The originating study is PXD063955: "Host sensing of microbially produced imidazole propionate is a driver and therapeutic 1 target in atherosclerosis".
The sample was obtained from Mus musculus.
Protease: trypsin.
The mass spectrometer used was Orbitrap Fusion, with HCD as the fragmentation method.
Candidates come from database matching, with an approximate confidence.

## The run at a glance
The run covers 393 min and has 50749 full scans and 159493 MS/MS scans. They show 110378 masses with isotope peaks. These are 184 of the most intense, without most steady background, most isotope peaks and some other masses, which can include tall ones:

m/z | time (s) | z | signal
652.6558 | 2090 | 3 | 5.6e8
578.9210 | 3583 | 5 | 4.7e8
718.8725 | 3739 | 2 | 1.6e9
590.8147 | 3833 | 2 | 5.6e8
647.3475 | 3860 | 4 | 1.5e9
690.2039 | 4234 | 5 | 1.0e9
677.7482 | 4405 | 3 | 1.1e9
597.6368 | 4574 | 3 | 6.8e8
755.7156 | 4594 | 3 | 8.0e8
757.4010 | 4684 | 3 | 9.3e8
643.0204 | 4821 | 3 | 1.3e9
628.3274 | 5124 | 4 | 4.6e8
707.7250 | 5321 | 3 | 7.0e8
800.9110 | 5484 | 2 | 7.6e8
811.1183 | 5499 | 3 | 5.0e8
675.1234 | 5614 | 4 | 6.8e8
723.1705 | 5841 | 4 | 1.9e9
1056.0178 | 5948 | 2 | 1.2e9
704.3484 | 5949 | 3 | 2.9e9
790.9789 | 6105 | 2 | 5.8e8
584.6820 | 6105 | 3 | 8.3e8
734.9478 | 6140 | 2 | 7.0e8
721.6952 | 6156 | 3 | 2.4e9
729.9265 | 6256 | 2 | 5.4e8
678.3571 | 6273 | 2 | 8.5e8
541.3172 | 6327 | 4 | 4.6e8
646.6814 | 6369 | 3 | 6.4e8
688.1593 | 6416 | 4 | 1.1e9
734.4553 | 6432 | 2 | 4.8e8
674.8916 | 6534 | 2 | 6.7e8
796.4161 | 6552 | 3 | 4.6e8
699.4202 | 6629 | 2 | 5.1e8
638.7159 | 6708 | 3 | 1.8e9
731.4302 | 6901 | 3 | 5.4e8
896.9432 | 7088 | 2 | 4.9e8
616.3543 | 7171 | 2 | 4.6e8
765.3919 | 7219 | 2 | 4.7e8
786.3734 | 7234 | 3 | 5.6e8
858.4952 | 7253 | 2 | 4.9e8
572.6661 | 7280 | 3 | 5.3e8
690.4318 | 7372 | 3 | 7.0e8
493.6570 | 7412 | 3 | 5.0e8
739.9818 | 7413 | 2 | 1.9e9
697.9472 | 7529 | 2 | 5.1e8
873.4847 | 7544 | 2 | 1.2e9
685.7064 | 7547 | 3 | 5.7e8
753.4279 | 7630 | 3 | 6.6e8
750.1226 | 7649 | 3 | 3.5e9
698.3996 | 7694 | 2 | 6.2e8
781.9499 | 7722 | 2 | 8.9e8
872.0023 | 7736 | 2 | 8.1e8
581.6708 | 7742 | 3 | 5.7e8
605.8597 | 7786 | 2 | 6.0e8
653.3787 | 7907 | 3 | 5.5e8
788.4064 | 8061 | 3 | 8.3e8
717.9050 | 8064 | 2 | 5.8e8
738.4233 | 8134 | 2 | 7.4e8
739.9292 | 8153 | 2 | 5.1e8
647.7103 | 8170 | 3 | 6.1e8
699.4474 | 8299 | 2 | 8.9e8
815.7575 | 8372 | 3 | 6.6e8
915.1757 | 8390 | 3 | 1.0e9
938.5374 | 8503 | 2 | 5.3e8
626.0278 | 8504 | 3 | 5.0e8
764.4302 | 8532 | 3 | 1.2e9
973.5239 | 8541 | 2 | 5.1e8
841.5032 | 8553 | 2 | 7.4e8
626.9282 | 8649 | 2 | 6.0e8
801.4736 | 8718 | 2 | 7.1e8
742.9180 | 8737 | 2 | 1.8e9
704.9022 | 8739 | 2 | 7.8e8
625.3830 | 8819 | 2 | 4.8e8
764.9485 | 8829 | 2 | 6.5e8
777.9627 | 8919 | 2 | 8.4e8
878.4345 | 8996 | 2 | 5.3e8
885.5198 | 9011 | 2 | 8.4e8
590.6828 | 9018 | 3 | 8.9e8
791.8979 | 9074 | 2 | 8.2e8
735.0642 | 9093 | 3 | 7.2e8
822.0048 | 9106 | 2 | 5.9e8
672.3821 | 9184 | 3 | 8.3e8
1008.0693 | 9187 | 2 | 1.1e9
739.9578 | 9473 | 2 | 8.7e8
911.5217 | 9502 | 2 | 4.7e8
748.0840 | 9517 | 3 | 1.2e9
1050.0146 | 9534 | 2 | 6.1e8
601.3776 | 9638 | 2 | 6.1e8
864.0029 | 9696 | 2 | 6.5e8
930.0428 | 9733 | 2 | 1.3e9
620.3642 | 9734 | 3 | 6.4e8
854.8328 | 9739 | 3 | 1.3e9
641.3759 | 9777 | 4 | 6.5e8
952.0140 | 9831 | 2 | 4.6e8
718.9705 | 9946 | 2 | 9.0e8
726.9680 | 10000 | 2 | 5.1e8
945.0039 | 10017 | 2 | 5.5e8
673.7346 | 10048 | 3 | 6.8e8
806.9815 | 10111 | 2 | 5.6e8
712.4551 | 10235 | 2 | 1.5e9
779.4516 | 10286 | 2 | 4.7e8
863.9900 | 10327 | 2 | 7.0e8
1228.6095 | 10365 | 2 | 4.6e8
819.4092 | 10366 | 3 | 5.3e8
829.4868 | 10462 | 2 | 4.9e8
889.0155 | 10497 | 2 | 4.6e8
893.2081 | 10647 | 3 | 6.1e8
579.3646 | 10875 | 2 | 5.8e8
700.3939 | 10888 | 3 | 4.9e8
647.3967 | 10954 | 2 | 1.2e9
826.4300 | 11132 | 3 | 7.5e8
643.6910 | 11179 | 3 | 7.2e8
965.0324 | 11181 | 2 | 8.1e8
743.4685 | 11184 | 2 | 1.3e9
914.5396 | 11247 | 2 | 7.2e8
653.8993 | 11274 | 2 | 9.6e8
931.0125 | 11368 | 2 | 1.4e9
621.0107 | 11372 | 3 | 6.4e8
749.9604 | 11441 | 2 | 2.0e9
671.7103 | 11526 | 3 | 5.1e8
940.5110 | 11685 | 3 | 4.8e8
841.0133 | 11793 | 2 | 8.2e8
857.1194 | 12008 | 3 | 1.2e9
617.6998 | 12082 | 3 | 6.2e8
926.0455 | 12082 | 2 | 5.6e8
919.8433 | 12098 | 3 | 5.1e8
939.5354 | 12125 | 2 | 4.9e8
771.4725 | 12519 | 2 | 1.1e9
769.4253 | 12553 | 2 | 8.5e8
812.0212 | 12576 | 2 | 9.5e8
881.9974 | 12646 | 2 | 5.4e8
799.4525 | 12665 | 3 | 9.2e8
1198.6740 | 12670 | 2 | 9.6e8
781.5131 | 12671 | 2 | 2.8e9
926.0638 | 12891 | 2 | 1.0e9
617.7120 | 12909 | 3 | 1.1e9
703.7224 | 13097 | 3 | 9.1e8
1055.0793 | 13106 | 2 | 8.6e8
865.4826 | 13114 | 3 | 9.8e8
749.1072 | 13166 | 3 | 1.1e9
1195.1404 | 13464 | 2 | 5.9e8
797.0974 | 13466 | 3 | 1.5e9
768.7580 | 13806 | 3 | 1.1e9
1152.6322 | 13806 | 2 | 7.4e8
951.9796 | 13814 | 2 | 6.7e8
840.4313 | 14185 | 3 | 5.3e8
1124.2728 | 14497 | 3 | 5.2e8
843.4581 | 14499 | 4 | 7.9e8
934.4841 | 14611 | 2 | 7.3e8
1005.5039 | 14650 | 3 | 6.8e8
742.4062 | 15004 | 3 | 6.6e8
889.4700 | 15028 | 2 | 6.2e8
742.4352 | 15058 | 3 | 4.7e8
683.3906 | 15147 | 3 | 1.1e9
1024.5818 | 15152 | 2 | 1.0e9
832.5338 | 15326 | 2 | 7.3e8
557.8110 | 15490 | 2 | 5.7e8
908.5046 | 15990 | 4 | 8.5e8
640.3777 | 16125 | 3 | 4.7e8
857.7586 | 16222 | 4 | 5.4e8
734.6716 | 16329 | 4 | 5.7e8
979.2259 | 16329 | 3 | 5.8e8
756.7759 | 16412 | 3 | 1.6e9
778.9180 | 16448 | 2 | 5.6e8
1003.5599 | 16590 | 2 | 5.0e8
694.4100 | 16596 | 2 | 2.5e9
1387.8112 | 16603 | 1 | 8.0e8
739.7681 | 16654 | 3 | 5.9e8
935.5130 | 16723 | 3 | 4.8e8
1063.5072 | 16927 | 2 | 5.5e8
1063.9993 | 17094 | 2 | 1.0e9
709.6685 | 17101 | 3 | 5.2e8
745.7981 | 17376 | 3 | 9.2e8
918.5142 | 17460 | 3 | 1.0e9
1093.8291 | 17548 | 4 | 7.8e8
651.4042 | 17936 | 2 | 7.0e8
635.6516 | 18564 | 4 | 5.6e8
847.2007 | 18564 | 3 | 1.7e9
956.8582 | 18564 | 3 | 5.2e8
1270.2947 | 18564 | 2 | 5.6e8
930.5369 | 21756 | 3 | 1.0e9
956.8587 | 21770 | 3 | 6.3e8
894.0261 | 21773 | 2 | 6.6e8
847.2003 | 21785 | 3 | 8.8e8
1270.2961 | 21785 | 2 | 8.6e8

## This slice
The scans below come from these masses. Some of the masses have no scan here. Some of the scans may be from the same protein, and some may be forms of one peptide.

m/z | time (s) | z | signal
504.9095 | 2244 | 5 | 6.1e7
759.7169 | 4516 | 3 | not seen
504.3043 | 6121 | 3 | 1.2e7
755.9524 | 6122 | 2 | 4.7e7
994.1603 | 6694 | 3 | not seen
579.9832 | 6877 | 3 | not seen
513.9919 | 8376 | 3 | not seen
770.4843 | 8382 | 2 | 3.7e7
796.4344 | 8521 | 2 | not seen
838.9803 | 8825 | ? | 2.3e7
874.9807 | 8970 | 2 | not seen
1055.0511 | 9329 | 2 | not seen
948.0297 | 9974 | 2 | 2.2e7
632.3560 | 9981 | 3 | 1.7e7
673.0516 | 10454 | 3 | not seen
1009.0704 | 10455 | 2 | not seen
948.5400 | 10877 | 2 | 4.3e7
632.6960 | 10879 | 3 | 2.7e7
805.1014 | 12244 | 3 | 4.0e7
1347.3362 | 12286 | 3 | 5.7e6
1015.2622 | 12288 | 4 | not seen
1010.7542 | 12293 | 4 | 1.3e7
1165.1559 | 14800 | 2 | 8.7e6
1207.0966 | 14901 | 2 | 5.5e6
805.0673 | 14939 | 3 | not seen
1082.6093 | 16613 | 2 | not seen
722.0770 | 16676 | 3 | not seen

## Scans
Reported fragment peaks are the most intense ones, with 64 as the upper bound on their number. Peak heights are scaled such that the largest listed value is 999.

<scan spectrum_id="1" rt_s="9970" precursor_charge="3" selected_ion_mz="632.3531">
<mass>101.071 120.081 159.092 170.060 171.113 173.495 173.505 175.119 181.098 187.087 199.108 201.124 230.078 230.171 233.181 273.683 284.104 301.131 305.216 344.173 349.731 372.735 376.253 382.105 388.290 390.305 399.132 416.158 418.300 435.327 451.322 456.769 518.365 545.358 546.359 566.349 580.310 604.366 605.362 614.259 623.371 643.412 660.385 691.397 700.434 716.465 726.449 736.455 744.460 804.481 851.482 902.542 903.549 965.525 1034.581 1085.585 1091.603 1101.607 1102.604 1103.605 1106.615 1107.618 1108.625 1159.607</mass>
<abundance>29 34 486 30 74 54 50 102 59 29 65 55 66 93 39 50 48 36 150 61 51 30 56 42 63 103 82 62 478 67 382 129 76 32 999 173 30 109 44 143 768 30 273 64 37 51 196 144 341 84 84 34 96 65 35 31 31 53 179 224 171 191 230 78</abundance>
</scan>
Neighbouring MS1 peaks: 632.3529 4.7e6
Peptide matches:
* [TMTpro]-LQPTWNDLGDK[TMTpro] (0.99)
From: Thioredoxin domain-containing protein 5 (Txndc5, Q91W90)
Annotation: 546.359 b(2), 623.371 y(3), 159.092 immonium W, 418.300 b(1), 451.322 y(1), 744.460 b(4), 726.449 b(4)-18, 566.349 y(2), 305.216 tag ion, 736.455 y(4), 614.259 int PTWND, 390.305 a(1), 851.482 y(5), 1159.607 b(7), 518.365 a(2), 171.113 int LG, 230.078 int ND, 965.525 y(6), 199.108 int PT, 416.158 int WND, 181.098 int PT-18, 716.465 a(4), 605.362 y(3)-18, 301.131 int WN, 643.412 b(3), 101.071 immonium Q

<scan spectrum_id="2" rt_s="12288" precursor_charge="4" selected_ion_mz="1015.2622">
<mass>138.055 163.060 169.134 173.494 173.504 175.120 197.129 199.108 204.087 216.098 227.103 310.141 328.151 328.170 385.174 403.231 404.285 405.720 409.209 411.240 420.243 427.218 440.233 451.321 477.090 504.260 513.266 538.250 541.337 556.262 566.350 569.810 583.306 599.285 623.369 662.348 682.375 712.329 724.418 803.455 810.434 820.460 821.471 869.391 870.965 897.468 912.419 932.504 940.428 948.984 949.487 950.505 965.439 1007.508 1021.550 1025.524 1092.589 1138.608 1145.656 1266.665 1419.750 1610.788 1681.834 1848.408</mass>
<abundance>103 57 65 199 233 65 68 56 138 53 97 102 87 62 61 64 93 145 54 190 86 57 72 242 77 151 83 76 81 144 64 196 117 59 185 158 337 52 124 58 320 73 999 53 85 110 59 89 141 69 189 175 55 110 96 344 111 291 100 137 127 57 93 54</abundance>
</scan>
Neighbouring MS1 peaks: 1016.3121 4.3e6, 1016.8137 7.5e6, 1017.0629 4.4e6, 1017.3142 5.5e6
Peptide matches:
* [TMTpro]-DYVQSQLQGSEAAPETVEPSEAPVM[Oxidation]AAEPTGDK[TMTpro] at M+2 (0.45)
* [TMTpro]-DYVQSQLQGSEAAPETVEP[Oxidation]SEAPVMAAEPTGDK[TMTpro] at M+2 (0.20)
* [TMTpro]-DYVQSQLQGSEAAP[Oxidation]ETVEPSEAPVMAAEPTGDK[TMTpro] at M+2 (0.20)
* none of these (0.15)
Too few site-determining ions to place the modification firmly.
From: Thioredoxin domain-containing protein 5 (Txndc5, Q91W90)
Annotation, taking the likeliest candidate: 821.471 y(5), 1025.524 b(6), 682.375 b(3), 810.434 b(4), 1138.608 b(7), 451.321 y(1), 411.240 y(5)^2+, 623.369 y(3), 950.505 y(6), 556.262 int PETVE, 1266.665 b(8), 724.418 y(4), 583.306 b(2), 1092.589 y(8), 1007.508 b(6)-18, 897.468 b(5), 310.141 int PET-18, 227.103 int PE, 1021.550 y(7), 1681.834 b(13), 932.504 y(6)-18, 328.151 int PET, 420.243 b(1), 197.129 int PV, 169.134 int PV-28, 566.350 y(2), 385.174 int PSEA, 803.455 y(5)-18, 427.218 int PETV, 199.108 int PT, 216.098 int QS

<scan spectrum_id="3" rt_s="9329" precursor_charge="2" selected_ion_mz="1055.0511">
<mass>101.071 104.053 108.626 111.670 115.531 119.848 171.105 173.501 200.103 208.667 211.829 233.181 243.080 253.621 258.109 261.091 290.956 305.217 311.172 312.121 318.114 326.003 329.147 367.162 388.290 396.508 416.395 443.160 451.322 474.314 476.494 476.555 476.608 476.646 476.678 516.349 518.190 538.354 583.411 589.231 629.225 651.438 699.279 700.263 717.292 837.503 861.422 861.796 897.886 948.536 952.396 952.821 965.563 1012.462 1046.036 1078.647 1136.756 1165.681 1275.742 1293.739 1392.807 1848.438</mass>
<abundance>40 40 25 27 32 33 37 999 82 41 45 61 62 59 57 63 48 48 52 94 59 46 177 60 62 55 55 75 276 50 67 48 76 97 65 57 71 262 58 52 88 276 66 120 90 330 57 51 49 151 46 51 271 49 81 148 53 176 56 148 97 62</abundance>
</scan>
Peptide matches:
* QAEMEGAVQSIQGELSK[TMTpro] (0.90)
From: Caveolae-associated protein 1 (Cavin1, O54724)
Annotation: 837.503 y(5), 651.438 y(3), 451.322 y(1), 965.563 y(6), 538.354 y(2), 329.147 b(3), 1165.681 y(8), 948.536 y(6)-17, 1078.647 y(7), 1293.739 y(9), 700.263 b(7)-17, 1392.807 y(10), 312.121 b(3)-17, 717.292 b(7), 629.225 b(6)-17, 200.103 b(2), 1046.036 parent-18^2+, 443.160 b(4)-17, 699.279 b(7)-18, 261.091 int EM, 243.080 int EM-18, 318.114 int MEG, 258.109 int EGA, 589.231 b(5), 305.217 tag ion, 104.053 immonium M, 101.071 a(1)

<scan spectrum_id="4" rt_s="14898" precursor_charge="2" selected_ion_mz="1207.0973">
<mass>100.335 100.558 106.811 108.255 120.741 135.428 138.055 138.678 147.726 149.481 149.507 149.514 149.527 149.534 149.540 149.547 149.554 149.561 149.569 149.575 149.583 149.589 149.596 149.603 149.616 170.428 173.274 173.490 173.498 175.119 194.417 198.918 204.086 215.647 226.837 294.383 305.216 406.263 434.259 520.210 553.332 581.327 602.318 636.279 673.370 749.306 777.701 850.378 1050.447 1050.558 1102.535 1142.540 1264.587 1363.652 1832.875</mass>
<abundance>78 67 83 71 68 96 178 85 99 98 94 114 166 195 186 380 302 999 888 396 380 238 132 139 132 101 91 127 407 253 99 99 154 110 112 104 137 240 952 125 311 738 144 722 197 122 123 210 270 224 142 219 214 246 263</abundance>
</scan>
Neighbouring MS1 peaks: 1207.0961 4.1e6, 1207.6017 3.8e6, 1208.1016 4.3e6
Peptide matches:
* [TMTpro]-EFPGLSDVTIAEVDC[Carbamidomethyl]TAER (0.90)
From: Thioredoxin domain-containing protein 5 (Txndc5, Q91W90)
Annotation: 434.259 b(1), 581.327 b(2), 636.279 y(5), 553.332 a(2), 1050.447 y(9), 1832.875 y(17), 175.119 y(1), 1363.652 y(12), 406.263 a(1), 1264.587 y(11), 850.378 y(7), 305.216 tag ion

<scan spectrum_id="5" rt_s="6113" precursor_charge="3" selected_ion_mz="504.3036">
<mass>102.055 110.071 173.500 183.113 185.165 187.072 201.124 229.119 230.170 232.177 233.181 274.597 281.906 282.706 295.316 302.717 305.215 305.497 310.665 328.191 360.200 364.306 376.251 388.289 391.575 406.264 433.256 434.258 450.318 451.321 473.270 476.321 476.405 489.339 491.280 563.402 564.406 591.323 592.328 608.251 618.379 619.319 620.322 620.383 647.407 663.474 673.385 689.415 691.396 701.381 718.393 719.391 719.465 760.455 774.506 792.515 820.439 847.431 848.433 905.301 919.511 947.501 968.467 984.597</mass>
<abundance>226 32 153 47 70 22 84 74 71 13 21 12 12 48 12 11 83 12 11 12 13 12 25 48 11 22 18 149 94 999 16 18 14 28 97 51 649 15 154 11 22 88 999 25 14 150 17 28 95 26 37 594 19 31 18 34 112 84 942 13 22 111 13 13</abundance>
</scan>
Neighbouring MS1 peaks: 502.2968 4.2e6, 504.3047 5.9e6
Peptide matches:
* [TMTpro]-EGEVEVLK[TMTpro] (0.99)
From: Caveolae-associated protein 1 (Cavin1, O54724)
Annotation: 451.321 y(1), 620.322 b(3), 848.433 b(5), 564.406 y(2), 719.391 b(4), 102.055 immonium E, 592.328 a(3), 663.474 y(3), 434.258 b(1), 820.439 a(5), 947.501 b(6), 491.280 b(2), 691.396 a(4), 201.124 int EV-28, 305.215 tag ion, 229.119 int EV, 282.706 y(2)^2+, 792.515 y(4), 701.381 b(4)-18, 187.072 int GE, 919.511 a(6), 406.264 a(1), 774.506 y(4)-18, 473.270 b(2)-18

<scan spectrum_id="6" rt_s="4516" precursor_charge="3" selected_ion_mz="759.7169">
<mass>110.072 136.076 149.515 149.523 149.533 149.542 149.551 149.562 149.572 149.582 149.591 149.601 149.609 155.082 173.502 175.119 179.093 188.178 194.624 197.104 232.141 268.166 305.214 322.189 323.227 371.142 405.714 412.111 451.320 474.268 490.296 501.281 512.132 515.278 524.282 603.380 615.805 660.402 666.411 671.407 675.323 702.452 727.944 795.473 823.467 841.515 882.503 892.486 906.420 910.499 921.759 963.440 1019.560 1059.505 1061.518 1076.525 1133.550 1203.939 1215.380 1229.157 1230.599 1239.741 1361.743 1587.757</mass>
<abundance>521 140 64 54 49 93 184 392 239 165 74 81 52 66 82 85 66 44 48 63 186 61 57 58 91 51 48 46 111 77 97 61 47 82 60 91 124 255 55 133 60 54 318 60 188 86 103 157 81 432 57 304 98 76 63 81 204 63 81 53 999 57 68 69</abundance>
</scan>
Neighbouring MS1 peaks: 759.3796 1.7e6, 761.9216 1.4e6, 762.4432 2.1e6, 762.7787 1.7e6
Peptide matches:
* [TMTpro]-GAGLGYSHPGLGSSEEIEGR (0.99)
From: RNA binding motif protein 6 (Rbm6, S4R1W5)
Annotation: 1230.599 y(12), 110.072 immonium H, 910.499 b(7), 963.440 y(9), 660.402 b(5), 1133.550 y(11), 823.467 b(6), 232.141 y(2), 892.486 b(7)-18, 136.076 immonium Y, 615.805 y(12)^2+, 882.503 a(7), 490.296 b(3), 603.380 b(4), 175.119 y(1), 515.278 b(8)-18^2+, 906.420 y(8), 1076.525 y(10), 474.268 y(4), 1059.505 y(10)-17, 155.082 int PG, 268.166 int PGL, 795.473 a(6), 524.282 b(8)^2+, 675.323 y(13)-18^2+, 305.214 tag ion

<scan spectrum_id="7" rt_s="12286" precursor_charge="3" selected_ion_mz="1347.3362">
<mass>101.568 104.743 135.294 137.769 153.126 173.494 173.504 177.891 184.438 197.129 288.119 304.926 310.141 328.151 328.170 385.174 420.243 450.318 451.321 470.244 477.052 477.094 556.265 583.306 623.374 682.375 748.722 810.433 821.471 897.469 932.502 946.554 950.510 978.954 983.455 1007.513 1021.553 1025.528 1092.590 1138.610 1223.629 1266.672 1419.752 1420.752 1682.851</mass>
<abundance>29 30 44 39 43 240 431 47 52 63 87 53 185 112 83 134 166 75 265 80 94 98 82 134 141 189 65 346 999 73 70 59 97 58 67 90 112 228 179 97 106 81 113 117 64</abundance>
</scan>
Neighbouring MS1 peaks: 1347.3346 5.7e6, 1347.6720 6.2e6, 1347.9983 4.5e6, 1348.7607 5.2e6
Peptide matches:
* [TMTpro]-DYVQSQLQGSEAAPETVEPSEAPVMAAEPTGDK[TMTpro] (0.99)
From: Thioredoxin domain-containing protein 5 (Txndc5, Q91W90)
Annotation: 821.471 y(5), 810.433 b(4), 451.321 y(1), 1025.528 b(6), 682.375 b(3), 310.141 int PET-18, 1092.590 y(8), 420.243 b(1), 623.374 y(3), 583.306 b(2), 385.174 int PSEA, 1420.752 y(11) isotope, 1419.752 y(11), 1021.553 y(7), 328.151 int PET, 1223.629 y(9), 950.510 y(6), 1138.610 b(7), 1007.513 b(6)-18, 288.119 int SEA, 328.170 int PVM, 556.265 int PETVE, 1266.672 b(8), 470.244 int PVMAA, 897.469 b(5), 932.502 y(6)-18, 197.129 int PV

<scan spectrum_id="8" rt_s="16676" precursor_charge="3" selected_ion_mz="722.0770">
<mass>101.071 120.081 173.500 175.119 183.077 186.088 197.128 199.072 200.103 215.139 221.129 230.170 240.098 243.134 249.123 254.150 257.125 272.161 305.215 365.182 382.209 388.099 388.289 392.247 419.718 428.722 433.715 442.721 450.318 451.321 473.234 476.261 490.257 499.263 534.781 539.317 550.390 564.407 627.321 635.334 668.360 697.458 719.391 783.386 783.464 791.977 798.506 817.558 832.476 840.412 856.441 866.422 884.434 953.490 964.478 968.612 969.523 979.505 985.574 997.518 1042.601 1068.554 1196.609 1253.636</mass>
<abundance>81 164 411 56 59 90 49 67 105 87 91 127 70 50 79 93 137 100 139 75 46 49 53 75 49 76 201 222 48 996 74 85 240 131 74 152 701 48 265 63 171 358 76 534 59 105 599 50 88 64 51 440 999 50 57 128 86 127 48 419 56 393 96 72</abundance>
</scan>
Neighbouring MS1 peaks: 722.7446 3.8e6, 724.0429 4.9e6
Peptide matches:
* [TMTpro]-SFEDTIAQGITFVK[TMTpro] (0.99)
From: Thioredoxin domain-containing protein 5 (Txndc5, Q91W90)
Annotation: 884.434 b(5), 451.321 y(1), 550.390 y(2), 798.506 y(4), 783.386 b(4), 866.422 b(5)-18, 997.518 b(6), 1068.554 b(7), 697.458 y(3), 668.360 b(3), 120.081 immonium F, 539.317 b(2), 305.215 tag ion, 257.125 int AQG, 968.612 y(6), 979.505 b(6)-18, 200.103 int AQ, 272.161 int GIT, 1196.609 b(8), 254.150 int GIT-18, 221.129 int TF-28, 186.088 int QG, 215.139 int TI, 969.523 a(6), 101.071 immonium Q, 249.123 int TF, 392.247 b(1), 1253.636 b(9), 856.441 a(5), 197.128 int TI-18

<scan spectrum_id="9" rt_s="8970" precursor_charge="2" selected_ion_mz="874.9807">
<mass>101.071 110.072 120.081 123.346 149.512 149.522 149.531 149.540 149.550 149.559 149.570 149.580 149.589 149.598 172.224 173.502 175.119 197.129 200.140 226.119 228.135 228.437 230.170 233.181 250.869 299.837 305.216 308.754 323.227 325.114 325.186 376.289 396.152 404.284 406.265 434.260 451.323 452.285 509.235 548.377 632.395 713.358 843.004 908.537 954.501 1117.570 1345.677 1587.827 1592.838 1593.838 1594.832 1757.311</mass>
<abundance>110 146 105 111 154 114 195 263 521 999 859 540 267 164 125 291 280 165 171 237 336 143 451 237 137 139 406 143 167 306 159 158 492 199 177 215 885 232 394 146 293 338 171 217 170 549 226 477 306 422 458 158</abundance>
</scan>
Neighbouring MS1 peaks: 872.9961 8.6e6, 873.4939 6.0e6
Peptide matches:
* [TMTpro]-VLDYIQPSPQER (0.99)
From: RNA binding motif protein 6 (Rbm6, S4R1W5)
Annotation: 1117.570 y(9), 305.216 tag ion, 713.358 y(6), 632.395 b(3), 175.119 y(1), 1345.677 y(11), 908.537 b(5), 404.284 b(1), 954.501 y(8), 376.289 a(1), 101.071 immonium Q

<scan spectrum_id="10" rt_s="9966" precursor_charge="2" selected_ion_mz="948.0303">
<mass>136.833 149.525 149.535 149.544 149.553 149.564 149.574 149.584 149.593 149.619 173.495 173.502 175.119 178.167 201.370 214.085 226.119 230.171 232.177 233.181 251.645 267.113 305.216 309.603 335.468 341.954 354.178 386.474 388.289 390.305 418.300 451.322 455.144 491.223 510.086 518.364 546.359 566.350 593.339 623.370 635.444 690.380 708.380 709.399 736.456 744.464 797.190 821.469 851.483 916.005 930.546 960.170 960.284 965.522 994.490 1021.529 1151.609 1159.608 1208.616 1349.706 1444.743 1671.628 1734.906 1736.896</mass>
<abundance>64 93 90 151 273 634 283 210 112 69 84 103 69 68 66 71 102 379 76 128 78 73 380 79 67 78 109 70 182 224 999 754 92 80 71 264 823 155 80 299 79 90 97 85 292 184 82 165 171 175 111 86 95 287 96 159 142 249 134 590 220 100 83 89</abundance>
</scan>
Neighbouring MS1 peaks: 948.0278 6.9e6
Same neutral mass as scan 1, in a different charge state and at about the same time. Recurring here: scan 1's b(4), b(7), y(1), y(2), y(3), y(4), y(5) and y(6).
Peptide matches:
* [TMTpro]-LQPTWNDLGDK[TMTpro] (0.99)
From: Thioredoxin domain-containing protein 5 (Txndc5, Q91W90)
Annotation: 418.300 b(1), 546.359 b(2), 451.322 y(1), 1349.706 y(9), 305.216 tag ion, 623.370 y(3), 736.456 y(4), 965.522 y(6), 518.364 a(2), 1159.608 b(7), 390.305 a(1), 1444.743 b(10), 744.464 b(4), 851.483 y(5), 566.350 y(2), 1151.609 y(7), 930.546 b(5), 226.119 int QP

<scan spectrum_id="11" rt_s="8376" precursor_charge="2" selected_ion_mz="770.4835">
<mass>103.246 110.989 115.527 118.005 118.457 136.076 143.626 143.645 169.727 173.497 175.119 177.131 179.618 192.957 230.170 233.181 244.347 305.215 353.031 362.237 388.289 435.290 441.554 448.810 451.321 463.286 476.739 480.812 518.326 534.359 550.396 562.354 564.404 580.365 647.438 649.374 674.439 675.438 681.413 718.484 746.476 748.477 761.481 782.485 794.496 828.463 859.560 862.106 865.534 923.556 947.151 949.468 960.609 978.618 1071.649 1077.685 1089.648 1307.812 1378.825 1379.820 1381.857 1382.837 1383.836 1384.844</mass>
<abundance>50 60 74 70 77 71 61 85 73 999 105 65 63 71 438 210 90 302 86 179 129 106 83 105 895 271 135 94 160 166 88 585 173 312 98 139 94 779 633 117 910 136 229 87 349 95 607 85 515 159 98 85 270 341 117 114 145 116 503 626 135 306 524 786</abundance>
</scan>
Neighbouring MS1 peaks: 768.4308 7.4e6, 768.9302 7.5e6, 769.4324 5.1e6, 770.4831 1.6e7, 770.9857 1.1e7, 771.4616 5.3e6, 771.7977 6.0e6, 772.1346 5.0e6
Peptide matches:
* [TMTpro]-GTVLALTEK[TMTpro] (0.99)
From: Thioredoxin domain-containing protein 5 (Txndc5, Q91W90)
Annotation: 746.476 b(5), 451.321 y(1), 675.438 b(4), 681.413 y(3), 859.560 b(6), 562.354 b(3), 865.534 y(5), 794.496 y(4), 978.618 y(6), 580.365 y(2), 305.215 tag ion, 463.286 b(2), 960.609 b(7), 761.481 parent-18^2+, 362.237 b(1), 534.359 a(3), 1089.648 b(8), 718.484 a(5), 1071.649 b(8)-18, 1077.685 y(7), 435.290 a(2), 647.438 a(4), 480.812 y(6)-18^2+

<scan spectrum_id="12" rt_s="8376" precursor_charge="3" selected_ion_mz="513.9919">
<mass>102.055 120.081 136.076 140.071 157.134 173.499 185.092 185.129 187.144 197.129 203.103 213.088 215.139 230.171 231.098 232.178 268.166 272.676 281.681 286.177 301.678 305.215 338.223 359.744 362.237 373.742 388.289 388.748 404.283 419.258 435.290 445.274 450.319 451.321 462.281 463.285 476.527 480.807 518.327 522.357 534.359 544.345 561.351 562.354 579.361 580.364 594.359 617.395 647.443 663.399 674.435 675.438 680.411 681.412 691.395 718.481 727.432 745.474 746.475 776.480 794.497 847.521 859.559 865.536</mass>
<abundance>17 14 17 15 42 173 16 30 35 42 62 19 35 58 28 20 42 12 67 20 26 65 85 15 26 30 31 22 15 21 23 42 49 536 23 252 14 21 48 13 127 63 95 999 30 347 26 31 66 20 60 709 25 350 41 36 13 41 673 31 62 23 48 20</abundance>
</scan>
Same neutral mass as scan 11, in a different charge state and at about the same time. Recurring here: that scan's b(4), b(5), b(6), y(1), y(2), y(3), y(4) and y(5).
Peptide matches:
* [TMTpro]-GTVLALTEK[TMTpro] (0.99)
From: Thioredoxin domain-containing protein 5 (Txndc5, Q91W90)
Annotation: 562.354 b(3), 675.438 b(4), 746.475 b(5), 451.321 y(1), 681.412 y(3), 580.364 y(2), 463.285 b(2), 534.359 a(3), 281.681 y(2)-18^2+, 647.443 a(4), 305.215 tag ion, 544.345 b(3)-18, 203.103 int TE-28, 794.497 y(4), 859.559 b(6), 445.274 b(2)-18, 157.134 int LA-28, 197.129 int LT-18, 268.166 int ALT-18, 718.481 a(5), 215.139 int LT, 187.144 int LT-28, 776.480 y(4)-18, 185.129 int LA, 231.098 int TE, 362.237 b(1), 435.290 a(2), 847.521 y(5)-18, 388.748 y(4)-18^2+, 480.807 y(6)-18^2+, 865.536 y(5), 286.177 int ALT, 663.399 y(3)-18, 213.088 int TE-18, 102.055 immonium E

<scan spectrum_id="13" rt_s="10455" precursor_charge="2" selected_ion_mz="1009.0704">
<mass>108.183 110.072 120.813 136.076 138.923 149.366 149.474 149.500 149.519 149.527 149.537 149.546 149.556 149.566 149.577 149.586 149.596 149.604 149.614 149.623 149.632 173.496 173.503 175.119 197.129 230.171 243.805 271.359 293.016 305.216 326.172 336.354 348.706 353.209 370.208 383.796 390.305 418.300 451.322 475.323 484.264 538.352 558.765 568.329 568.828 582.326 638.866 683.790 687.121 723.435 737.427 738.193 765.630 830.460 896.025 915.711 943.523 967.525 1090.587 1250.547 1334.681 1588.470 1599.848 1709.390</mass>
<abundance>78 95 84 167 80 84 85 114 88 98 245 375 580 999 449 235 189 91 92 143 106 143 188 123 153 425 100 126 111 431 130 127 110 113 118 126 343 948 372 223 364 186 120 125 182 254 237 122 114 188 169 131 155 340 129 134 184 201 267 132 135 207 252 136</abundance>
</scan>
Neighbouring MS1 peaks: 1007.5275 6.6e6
Peptide matches:
* [TMTpro]-LPGNQIFGYGQSK[TMTpro] (0.98)
From: RNA binding motif protein 6 (Rbm6, S4R1W5)
Annotation: 418.300 b(1), 305.216 tag ion, 451.322 y(1), 390.305 a(1), 1090.587 y(7), 1599.848 y(12), 723.435 y(4), 538.352 y(2), 943.523 y(6), 136.076 immonium Y

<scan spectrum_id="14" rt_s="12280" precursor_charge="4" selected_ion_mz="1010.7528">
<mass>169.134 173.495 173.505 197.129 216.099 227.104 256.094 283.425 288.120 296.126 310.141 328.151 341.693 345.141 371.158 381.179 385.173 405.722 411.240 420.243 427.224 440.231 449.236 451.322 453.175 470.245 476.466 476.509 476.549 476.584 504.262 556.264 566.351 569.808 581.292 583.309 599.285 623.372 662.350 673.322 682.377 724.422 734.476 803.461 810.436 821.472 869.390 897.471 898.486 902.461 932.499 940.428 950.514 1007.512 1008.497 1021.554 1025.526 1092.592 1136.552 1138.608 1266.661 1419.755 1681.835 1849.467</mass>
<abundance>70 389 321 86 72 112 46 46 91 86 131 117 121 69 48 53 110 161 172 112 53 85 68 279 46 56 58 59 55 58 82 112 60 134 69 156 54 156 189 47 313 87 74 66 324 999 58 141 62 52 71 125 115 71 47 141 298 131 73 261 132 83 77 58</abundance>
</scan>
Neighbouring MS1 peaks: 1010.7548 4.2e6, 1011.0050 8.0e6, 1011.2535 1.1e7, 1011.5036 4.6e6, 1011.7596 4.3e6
Same neutral mass as scan 7, in a different charge state and at about the same time. The peaks in common include that scan's b(8), y(1), y(3), y(5), y(6), y(7), y(8) and y(11).
Peptide matches:
* [TMTpro]-DYVQSQLQGSEAAPETVEPSEAPVMAAEPTGDK[TMTpro] (0.99)
From: Thioredoxin domain-containing protein 5 (Txndc5, Q91W90)
Annotation: 821.472 y(5), 810.436 b(4), 682.377 b(3), 1025.526 b(6), 451.322 y(1), 1138.608 b(7), 411.240 y(5)^2+, 583.309 b(2), 623.372 y(3), 897.471 b(5), 1021.554 y(7), 1266.661 b(8), 310.141 int PET-18, 1092.592 y(8), 328.151 int PET, 950.514 y(6), 556.264 int PETVE, 420.243 b(1), 227.104 int PE, 385.173 int PSEA, 288.120 int SEA, 724.422 y(4), 197.129 int PV, 1419.755 y(11), 1681.835 b(13), 216.099 int QS, 932.499 y(6)-18, 1007.512 b(6)-18, 169.134 int PV-28, 345.141 int GSEA, 581.292 int PSEAPV, 803.461 y(5)-18, 566.351 y(2), 470.245 int PVMAA, 599.285 int PVMAAE, 427.224 int PETV, 902.461 y(15)^2+, 371.158 int PTGD, 1008.497 b(6)-17

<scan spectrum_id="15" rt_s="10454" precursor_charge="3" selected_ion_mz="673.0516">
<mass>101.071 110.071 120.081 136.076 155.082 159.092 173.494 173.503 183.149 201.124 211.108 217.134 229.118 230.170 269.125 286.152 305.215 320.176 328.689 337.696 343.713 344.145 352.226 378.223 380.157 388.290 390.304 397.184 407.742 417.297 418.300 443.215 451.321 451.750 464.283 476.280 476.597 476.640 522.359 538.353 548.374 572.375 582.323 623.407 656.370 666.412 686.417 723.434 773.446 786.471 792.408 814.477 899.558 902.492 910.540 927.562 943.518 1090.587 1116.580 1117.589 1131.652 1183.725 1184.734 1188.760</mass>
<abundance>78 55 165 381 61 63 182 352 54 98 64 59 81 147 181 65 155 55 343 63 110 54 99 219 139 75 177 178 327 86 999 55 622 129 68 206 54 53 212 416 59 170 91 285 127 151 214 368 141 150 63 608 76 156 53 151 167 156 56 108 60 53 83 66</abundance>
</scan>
The same neutral mass as scan 13, in a different charge state and at about the same time. Recurring here: scan 13's b(1), y(1), y(2), y(4), y(6) and y(7).
Peptide matches:
* [TMTpro]-LPGNQIFGYGQSK[TMTpro] (0.99)
From: RNA binding motif protein 6 (Rbm6, S4R1W5)
Annotation: 418.300 b(1), 451.321 y(1), 814.477 b(5), 538.353 y(2), 136.076 immonium Y, 723.434 y(4), 686.417 b(4), 269.125 int PGN, 397.184 int PGNQ, 390.304 a(1), 572.375 b(3), 943.518 y(6), 120.081 immonium F, 1090.587 y(7), 305.215 tag ion, 666.412 y(3), 927.562 b(6), 101.071 immonium Q, 155.082 int PG, 1131.652 b(8), 910.540 b(6)-17

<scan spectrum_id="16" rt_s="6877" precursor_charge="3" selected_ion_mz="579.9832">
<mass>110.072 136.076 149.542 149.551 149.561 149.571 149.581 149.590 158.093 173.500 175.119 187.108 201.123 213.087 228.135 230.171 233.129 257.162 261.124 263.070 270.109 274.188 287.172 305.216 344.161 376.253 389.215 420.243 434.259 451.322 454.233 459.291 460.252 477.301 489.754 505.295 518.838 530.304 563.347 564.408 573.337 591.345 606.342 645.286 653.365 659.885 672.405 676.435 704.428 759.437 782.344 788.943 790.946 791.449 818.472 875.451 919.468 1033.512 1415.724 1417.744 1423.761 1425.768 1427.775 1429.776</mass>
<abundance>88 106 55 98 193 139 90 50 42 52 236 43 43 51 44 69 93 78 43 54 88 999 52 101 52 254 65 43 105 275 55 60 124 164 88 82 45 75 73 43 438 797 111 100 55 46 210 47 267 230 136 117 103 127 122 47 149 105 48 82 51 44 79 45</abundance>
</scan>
Peptide matches:
* [TMTpro]-ATNLNC[Carbamidomethyl]SVIADVR at M+1 (0.99)
From: Large ribosomal subunit protein mL53 (Mrpl53, Q9D1H8)
Annotation: 274.188 y(2), 591.345 b(3), 573.337 y(5), 704.428 b(4), 376.253 b(1), 175.119 y(1), 759.437 y(7), 672.405 y(6), 477.301 b(2), 919.468 y(8), 460.252 y(4), 818.472 b(5), 1033.512 y(9), 305.216 tag ion, 257.162 y(2)-17, 563.347 a(3), 389.215 y(3), 459.291 b(2)-18, 287.172 y(5)^2+, 676.435 a(4), 228.135 int NL, 187.108 int SV, 158.093 y(1)-17

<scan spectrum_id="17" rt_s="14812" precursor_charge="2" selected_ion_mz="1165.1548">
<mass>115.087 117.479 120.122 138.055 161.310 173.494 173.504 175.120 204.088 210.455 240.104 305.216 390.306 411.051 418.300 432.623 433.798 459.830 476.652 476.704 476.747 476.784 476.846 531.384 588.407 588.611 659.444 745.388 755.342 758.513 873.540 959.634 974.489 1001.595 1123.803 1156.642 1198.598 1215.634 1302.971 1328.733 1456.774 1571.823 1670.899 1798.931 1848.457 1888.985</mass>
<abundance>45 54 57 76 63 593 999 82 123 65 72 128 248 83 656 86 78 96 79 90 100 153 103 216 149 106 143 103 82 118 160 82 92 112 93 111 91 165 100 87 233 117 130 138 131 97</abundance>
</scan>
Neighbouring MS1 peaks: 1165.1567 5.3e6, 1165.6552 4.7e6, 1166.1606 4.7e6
Peptide matches:
* [TMTpro]-IIGAVDQIQLTQAQLEER (0.99)
From: Caveolae-associated protein 1 (Cavin1, O54724)
Annotation: 418.300 b(1), 390.306 a(1), 1456.774 y(12), 531.384 b(2), 1215.634 y(10), 873.540 b(6), 588.407 b(3), 659.444 b(4), 1798.931 y(16), 1670.899 y(14), 305.216 tag ion, 758.513 b(5), 1571.823 y(13), 1001.595 b(7), 1156.642 parent-17^2+, 745.388 y(6), 974.489 y(8), 1198.598 y(10)-17, 1328.733 y(11), 175.120 y(1)

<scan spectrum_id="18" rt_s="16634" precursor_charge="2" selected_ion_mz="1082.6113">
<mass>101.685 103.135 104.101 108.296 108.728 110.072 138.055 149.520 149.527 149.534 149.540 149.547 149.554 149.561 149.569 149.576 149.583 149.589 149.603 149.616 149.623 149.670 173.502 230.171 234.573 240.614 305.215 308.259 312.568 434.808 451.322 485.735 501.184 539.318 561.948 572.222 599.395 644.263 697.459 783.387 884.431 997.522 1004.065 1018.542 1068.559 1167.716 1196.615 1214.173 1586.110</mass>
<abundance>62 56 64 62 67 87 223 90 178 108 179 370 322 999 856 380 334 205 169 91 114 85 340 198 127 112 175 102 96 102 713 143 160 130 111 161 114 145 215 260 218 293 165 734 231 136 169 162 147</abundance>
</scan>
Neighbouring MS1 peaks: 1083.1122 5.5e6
The same neutral mass as scan 8, at another charge. Shared peaks include that scan's b(2), b(4), b(5), b(6), b(7), b(8), y(1) and y(3).
Peptide matches:
* [TMTpro]-SFEDTIAQGITFVK[TMTpro] (0.99)
From: Thioredoxin domain-containing protein 5 (Txndc5, Q91W90)
Annotation: 451.322 y(1), 997.522 b(6), 783.387 b(4), 1068.559 b(7), 884.431 b(5), 697.459 y(3), 305.215 tag ion, 1196.615 b(8), 1167.716 y(8), 539.318 b(2)

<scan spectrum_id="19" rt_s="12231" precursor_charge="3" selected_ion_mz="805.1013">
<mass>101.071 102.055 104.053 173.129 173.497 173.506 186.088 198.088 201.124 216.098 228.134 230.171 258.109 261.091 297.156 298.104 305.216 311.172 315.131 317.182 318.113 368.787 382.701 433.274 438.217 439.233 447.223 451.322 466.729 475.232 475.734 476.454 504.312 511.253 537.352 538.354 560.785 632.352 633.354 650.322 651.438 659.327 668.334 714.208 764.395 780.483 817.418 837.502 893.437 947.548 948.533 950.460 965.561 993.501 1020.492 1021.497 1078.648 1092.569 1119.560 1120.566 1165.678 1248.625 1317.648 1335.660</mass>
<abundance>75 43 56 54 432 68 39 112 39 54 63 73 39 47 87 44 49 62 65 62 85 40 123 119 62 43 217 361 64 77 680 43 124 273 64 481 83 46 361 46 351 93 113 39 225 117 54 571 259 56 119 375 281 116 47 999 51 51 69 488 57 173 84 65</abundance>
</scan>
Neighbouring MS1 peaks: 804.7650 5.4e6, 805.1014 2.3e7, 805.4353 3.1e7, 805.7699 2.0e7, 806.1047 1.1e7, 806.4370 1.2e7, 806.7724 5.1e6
Compared with scan 3, this peptide measures about 304.19 Da heavier. Shared peaks include scan 3's y(1), y(2), y(3), y(5), y(6), y(7) and y(8). Shifted by that mass: scan 3's b(3) to 633.354, b(5) to 893.437, b(7) to 1021.497.
Peptide matches:
* [TMTpro]-QAEMEGAVQSIQGELSK[TMTpro] (0.99)
From: Caveolae-associated protein 1 (Cavin1, O54724)
Annotation: 1021.497 b(7), 837.502 y(5), 1120.566 b(8), 538.354 y(2), 950.460 b(6), 451.322 y(1), 633.354 b(3), 651.438 y(3), 965.561 y(6), 893.437 b(5), 764.395 b(4), 1248.625 b(9), 504.312 b(2), 433.274 b(1), 948.533 y(6)-17, 780.483 y(4), 993.501 a(7), 198.088 int QS-18, 318.113 int MEG, 1317.648 b(10)-18, 101.071 immonium Q, 1335.660 b(10), 315.131 int QGE, 228.134 int VQ, 1165.678 y(8), 104.053 immonium M, 947.548 y(6)-18, 216.098 int QS, 173.129 int SI-28, 1092.569 a(8), 1078.648 y(7), 305.216 tag ion, 261.091 int EM, 102.055 immonium E, 201.124 int SI, 258.109 int EGA, 186.088 int QG

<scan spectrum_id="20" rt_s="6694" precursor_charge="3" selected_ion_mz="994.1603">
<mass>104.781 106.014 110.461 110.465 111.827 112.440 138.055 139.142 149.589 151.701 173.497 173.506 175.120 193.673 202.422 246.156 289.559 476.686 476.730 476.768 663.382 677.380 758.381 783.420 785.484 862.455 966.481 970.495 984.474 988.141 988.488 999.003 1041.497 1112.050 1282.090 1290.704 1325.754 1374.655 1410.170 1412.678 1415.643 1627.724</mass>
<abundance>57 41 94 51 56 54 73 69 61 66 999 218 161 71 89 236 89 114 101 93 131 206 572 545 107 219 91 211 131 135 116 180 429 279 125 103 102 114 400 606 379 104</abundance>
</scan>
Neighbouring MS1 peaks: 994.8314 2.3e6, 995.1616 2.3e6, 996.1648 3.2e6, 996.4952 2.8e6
Peptide matches:
* [TMTpro]-IVERPYSGFPDASSEGPEPTQGEAR (0.90)
From: Caveolae-associated protein 1 (Cavin1, O54724)
Annotation: 758.381 y(7), 783.420 b(11)^2+, 1041.497 y(10), 1415.643 y(14), 1112.050 b(18)^2+, 246.156 y(2), 862.455 b(13)^2+, 970.495 b(15)^2+, 677.380 b(9)^2+, 999.003 b(16)^2+, 175.120 y(1), 984.474 y(9), 1282.090 y(24)^2+, 988.488 parent-17^3+, 785.484 b(4)-17, 1627.724 y(16)

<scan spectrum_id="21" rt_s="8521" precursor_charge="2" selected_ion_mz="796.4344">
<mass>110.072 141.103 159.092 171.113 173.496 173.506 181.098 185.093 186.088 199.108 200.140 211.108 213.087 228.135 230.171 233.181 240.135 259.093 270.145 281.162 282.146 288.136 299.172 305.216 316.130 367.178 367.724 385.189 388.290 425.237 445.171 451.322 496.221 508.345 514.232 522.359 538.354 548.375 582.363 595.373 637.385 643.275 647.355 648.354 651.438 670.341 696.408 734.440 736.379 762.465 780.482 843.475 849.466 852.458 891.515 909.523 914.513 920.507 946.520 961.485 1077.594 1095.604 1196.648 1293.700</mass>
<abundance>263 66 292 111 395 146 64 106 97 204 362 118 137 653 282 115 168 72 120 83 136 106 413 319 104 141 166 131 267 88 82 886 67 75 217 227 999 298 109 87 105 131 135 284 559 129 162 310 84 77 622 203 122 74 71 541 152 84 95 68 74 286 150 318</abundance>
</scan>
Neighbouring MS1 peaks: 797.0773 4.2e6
Peptide matches:
* NLAPTWEELSK[TMTpro] (0.99)
From: Thioredoxin domain-containing protein 5 (Txndc5, Q91W90)
Annotation: 538.354 y(2), 451.322 y(1), 228.135 b(2), 780.482 y(4), 651.438 y(3), 909.523 y(5), 299.172 b(3), 200.140 a(2), 305.216 tag ion, 1293.700 y(8), 159.092 immonium W, 1095.604 y(6), 514.232 int PTWE, 199.108 int PT, 1196.648 y(7), 367.178 int PTW-18, 282.146 b(3)-17, 647.355 y(8)^2+, 385.189 int PTW, 643.275 int PTWEE, 270.145 int APT, 211.108 b(2)-17, 171.113 int PT-28, 288.136 int TW, 316.130 int WE, 281.162 b(3)-18, 445.171 int WEE, 762.465 y(4)-18, 1077.594 y(6)-18, 259.093 int EE, 891.515 y(5)-18, 181.098 int PT-18

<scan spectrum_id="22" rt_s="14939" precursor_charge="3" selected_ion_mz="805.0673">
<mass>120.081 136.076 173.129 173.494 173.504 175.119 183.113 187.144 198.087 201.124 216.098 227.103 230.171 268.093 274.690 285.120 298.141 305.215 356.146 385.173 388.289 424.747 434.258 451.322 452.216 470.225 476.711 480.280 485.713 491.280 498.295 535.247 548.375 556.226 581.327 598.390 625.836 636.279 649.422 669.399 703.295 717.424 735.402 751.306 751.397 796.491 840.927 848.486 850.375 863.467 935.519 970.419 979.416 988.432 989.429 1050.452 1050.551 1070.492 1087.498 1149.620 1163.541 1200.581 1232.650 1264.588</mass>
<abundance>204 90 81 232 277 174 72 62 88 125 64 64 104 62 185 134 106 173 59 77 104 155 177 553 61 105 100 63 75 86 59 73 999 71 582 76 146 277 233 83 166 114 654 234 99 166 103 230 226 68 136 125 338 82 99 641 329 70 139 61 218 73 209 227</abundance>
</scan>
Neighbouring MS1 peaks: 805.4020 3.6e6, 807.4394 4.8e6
The same neutral mass as scan 4, in a different charge state. Recurring here: scan 4's b(1), b(2), y(1), y(5), y(7), y(9) and y(11).
Peptide matches:
* [TMTpro]-EFPGLSDVTIAEVDC[Carbamidomethyl]TAER (0.99)
From: Thioredoxin domain-containing protein 5 (Txndc5, Q91W90)
Annotation: 735.402 b(4), 1050.452 y(9), 581.327 b(2), 979.416 y(8), 1050.551 b(7), 636.279 y(5), 751.306 y(6), 848.486 b(5), 1264.588 y(11), 850.375 y(7), 1163.541 y(10), 1232.650 b(9)-18, 120.081 immonium F, 434.258 b(1), 175.119 y(1), 305.215 tag ion, 935.519 b(6), 201.124 int LS, 470.225 int PGLSD, 173.129 int LS-28, 183.113 int LS-18, 1149.620 b(8)

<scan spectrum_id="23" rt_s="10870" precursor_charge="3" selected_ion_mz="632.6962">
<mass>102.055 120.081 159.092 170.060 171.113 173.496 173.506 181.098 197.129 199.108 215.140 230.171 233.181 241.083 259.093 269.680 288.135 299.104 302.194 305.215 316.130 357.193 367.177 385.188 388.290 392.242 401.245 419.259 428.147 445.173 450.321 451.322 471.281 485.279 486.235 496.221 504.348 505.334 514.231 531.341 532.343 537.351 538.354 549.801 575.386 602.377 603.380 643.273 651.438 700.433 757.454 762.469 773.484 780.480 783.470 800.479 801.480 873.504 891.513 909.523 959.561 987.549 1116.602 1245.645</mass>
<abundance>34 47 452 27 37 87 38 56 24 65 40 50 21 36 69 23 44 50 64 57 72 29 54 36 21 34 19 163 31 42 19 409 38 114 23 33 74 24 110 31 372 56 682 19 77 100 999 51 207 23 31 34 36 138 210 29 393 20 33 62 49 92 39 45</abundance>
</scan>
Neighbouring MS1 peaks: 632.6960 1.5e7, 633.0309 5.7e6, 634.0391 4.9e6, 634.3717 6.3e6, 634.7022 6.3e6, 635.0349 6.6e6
Compared with scan 21, the neutral mass is about 304.21 Da heavier. The peaks in common include that scan's y(1), y(2), y(3), y(4) and y(5). Shifted by that mass: that scan's b(2) to 532.343, b(3) to 603.380.
Peptide matches:
* [TMTpro]-NLAPTWEELSK[TMTpro] (0.99)
From: Thioredoxin domain-containing protein 5 (Txndc5, Q91W90)
Annotation: 603.380 b(3), 538.354 y(2), 159.092 immonium W, 451.322 y(1), 801.480 b(5), 532.343 b(2), 783.470 b(5)-18, 651.438 y(3), 419.259 b(1), 780.480 y(4), 514.231 int PTWE, 575.386 a(3), 504.348 a(2), 316.130 int WE, 259.093 int EE, 199.108 int PT, 909.523 y(5), 305.215 tag ion, 181.098 int PT-18, 367.177 int PTW-18, 643.273 int PTWEE, 1245.645 b(8), 288.135 int TW, 445.173 int WEE, 1116.602 b(7), 171.113 int PT-28, 241.083 int EE-18, 773.484 a(5), 385.188 int PTW, 102.055 immonium E, 762.469 y(4)-18, 891.513 y(5)-18, 700.433 b(4), 269.680 y(2)^2+

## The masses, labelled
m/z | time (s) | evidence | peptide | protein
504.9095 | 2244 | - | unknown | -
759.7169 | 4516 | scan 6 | [TMTpro]-GAGLGYSHPGLGSSEEIEGR | Rbm6
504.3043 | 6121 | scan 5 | [TMTpro]-EGEVEVLK[TMTpro] | Cavin1
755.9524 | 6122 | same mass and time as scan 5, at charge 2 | [TMTpro]-EGEVEVLK[TMTpro] | Cavin1
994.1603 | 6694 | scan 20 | [TMTpro]-IVERPYSGFPDASSEGPEPTQGEAR | Cavin1
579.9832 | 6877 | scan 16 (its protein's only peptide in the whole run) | [TMTpro]-ATNLNC[Carbamidomethyl]SVIADVR at M+1 | Mrpl53 (rests on one peptide)
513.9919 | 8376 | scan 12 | [TMTpro]-GTVLALTEK[TMTpro] | Txndc5
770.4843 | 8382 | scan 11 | [TMTpro]-GTVLALTEK[TMTpro] | Txndc5
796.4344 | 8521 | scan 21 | NLAPTWEELSK[TMTpro] | Txndc5
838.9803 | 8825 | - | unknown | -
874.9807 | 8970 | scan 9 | [TMTpro]-VLDYIQPSPQER | Rbm6
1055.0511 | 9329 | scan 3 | QAEMEGAVQSIQGELSK[TMTpro] | Cavin1
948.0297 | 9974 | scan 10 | [TMTpro]-LQPTWNDLGDK[TMTpro] | Txndc5
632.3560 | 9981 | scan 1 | [TMTpro]-LQPTWNDLGDK[TMTpro] | Txndc5
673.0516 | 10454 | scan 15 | [TMTpro]-LPGNQIFGYGQSK[TMTpro] | Rbm6
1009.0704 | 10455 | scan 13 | [TMTpro]-LPGNQIFGYGQSK[TMTpro] | Rbm6
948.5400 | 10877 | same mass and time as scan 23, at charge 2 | [TMTpro]-NLAPTWEELSK[TMTpro] | Txndc5
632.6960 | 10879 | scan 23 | [TMTpro]-NLAPTWEELSK[TMTpro] | Txndc5
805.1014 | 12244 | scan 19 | [TMTpro]-QAEMEGAVQSIQGELSK[TMTpro] | Cavin1
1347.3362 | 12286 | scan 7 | [TMTpro]-DYVQSQLQGSEAAPETVEPSEAPVMAAEPTGDK[TMTpro] | Txndc5
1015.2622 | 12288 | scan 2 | [TMTpro]-DYVQSQLQGSEAAPETVEPSEAPVM[Oxidation]AAEPTGDK[TMTpro] at M+2 (site uncertain) | Txndc5
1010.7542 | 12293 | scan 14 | [TMTpro]-DYVQSQLQGSEAAPETVEPSEAPVMAAEPTGDK[TMTpro] | Txndc5
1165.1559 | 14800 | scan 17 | [TMTpro]-IIGAVDQIQLTQAQLEER | Cavin1
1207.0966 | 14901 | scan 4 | [TMTpro]-EFPGLSDVTIAEVDC[Carbamidomethyl]TAER | Txndc5
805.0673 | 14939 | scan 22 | [TMTpro]-EFPGLSDVTIAEVDC[Carbamidomethyl]TAER | Txndc5
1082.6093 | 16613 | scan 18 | [TMTpro]-SFEDTIAQGITFVK[TMTpro] | Txndc5
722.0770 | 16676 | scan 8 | [TMTpro]-SFEDTIAQGITFVK[TMTpro] | Txndc5

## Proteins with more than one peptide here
- Scans 1, 2, 4, 7, 8, 10, 11, 12, 14, 18, 21, 22 and 23: 6 peptides of Thioredoxin domain-containing protein 5 (Txndc5, Q91W90). These scans cover residues 81-91, 274-329, 340-350 and 352-370 of its 417 residues.
- Scans 3, 5, 17, 19 and 20: 4 peptides of Caveolae-associated protein 1 (Cavin1, O54724). These scans cover residues 8-32, 63-97 and 332-339 of its 392 residues.
- Scans 6, 9, 13 and 15: 3 peptides of RNA binding motif protein 6 (Rbm6, S4R1W5). These scans cover residues 292-303, 413-425 and 1062-1081 of its 1118 residues.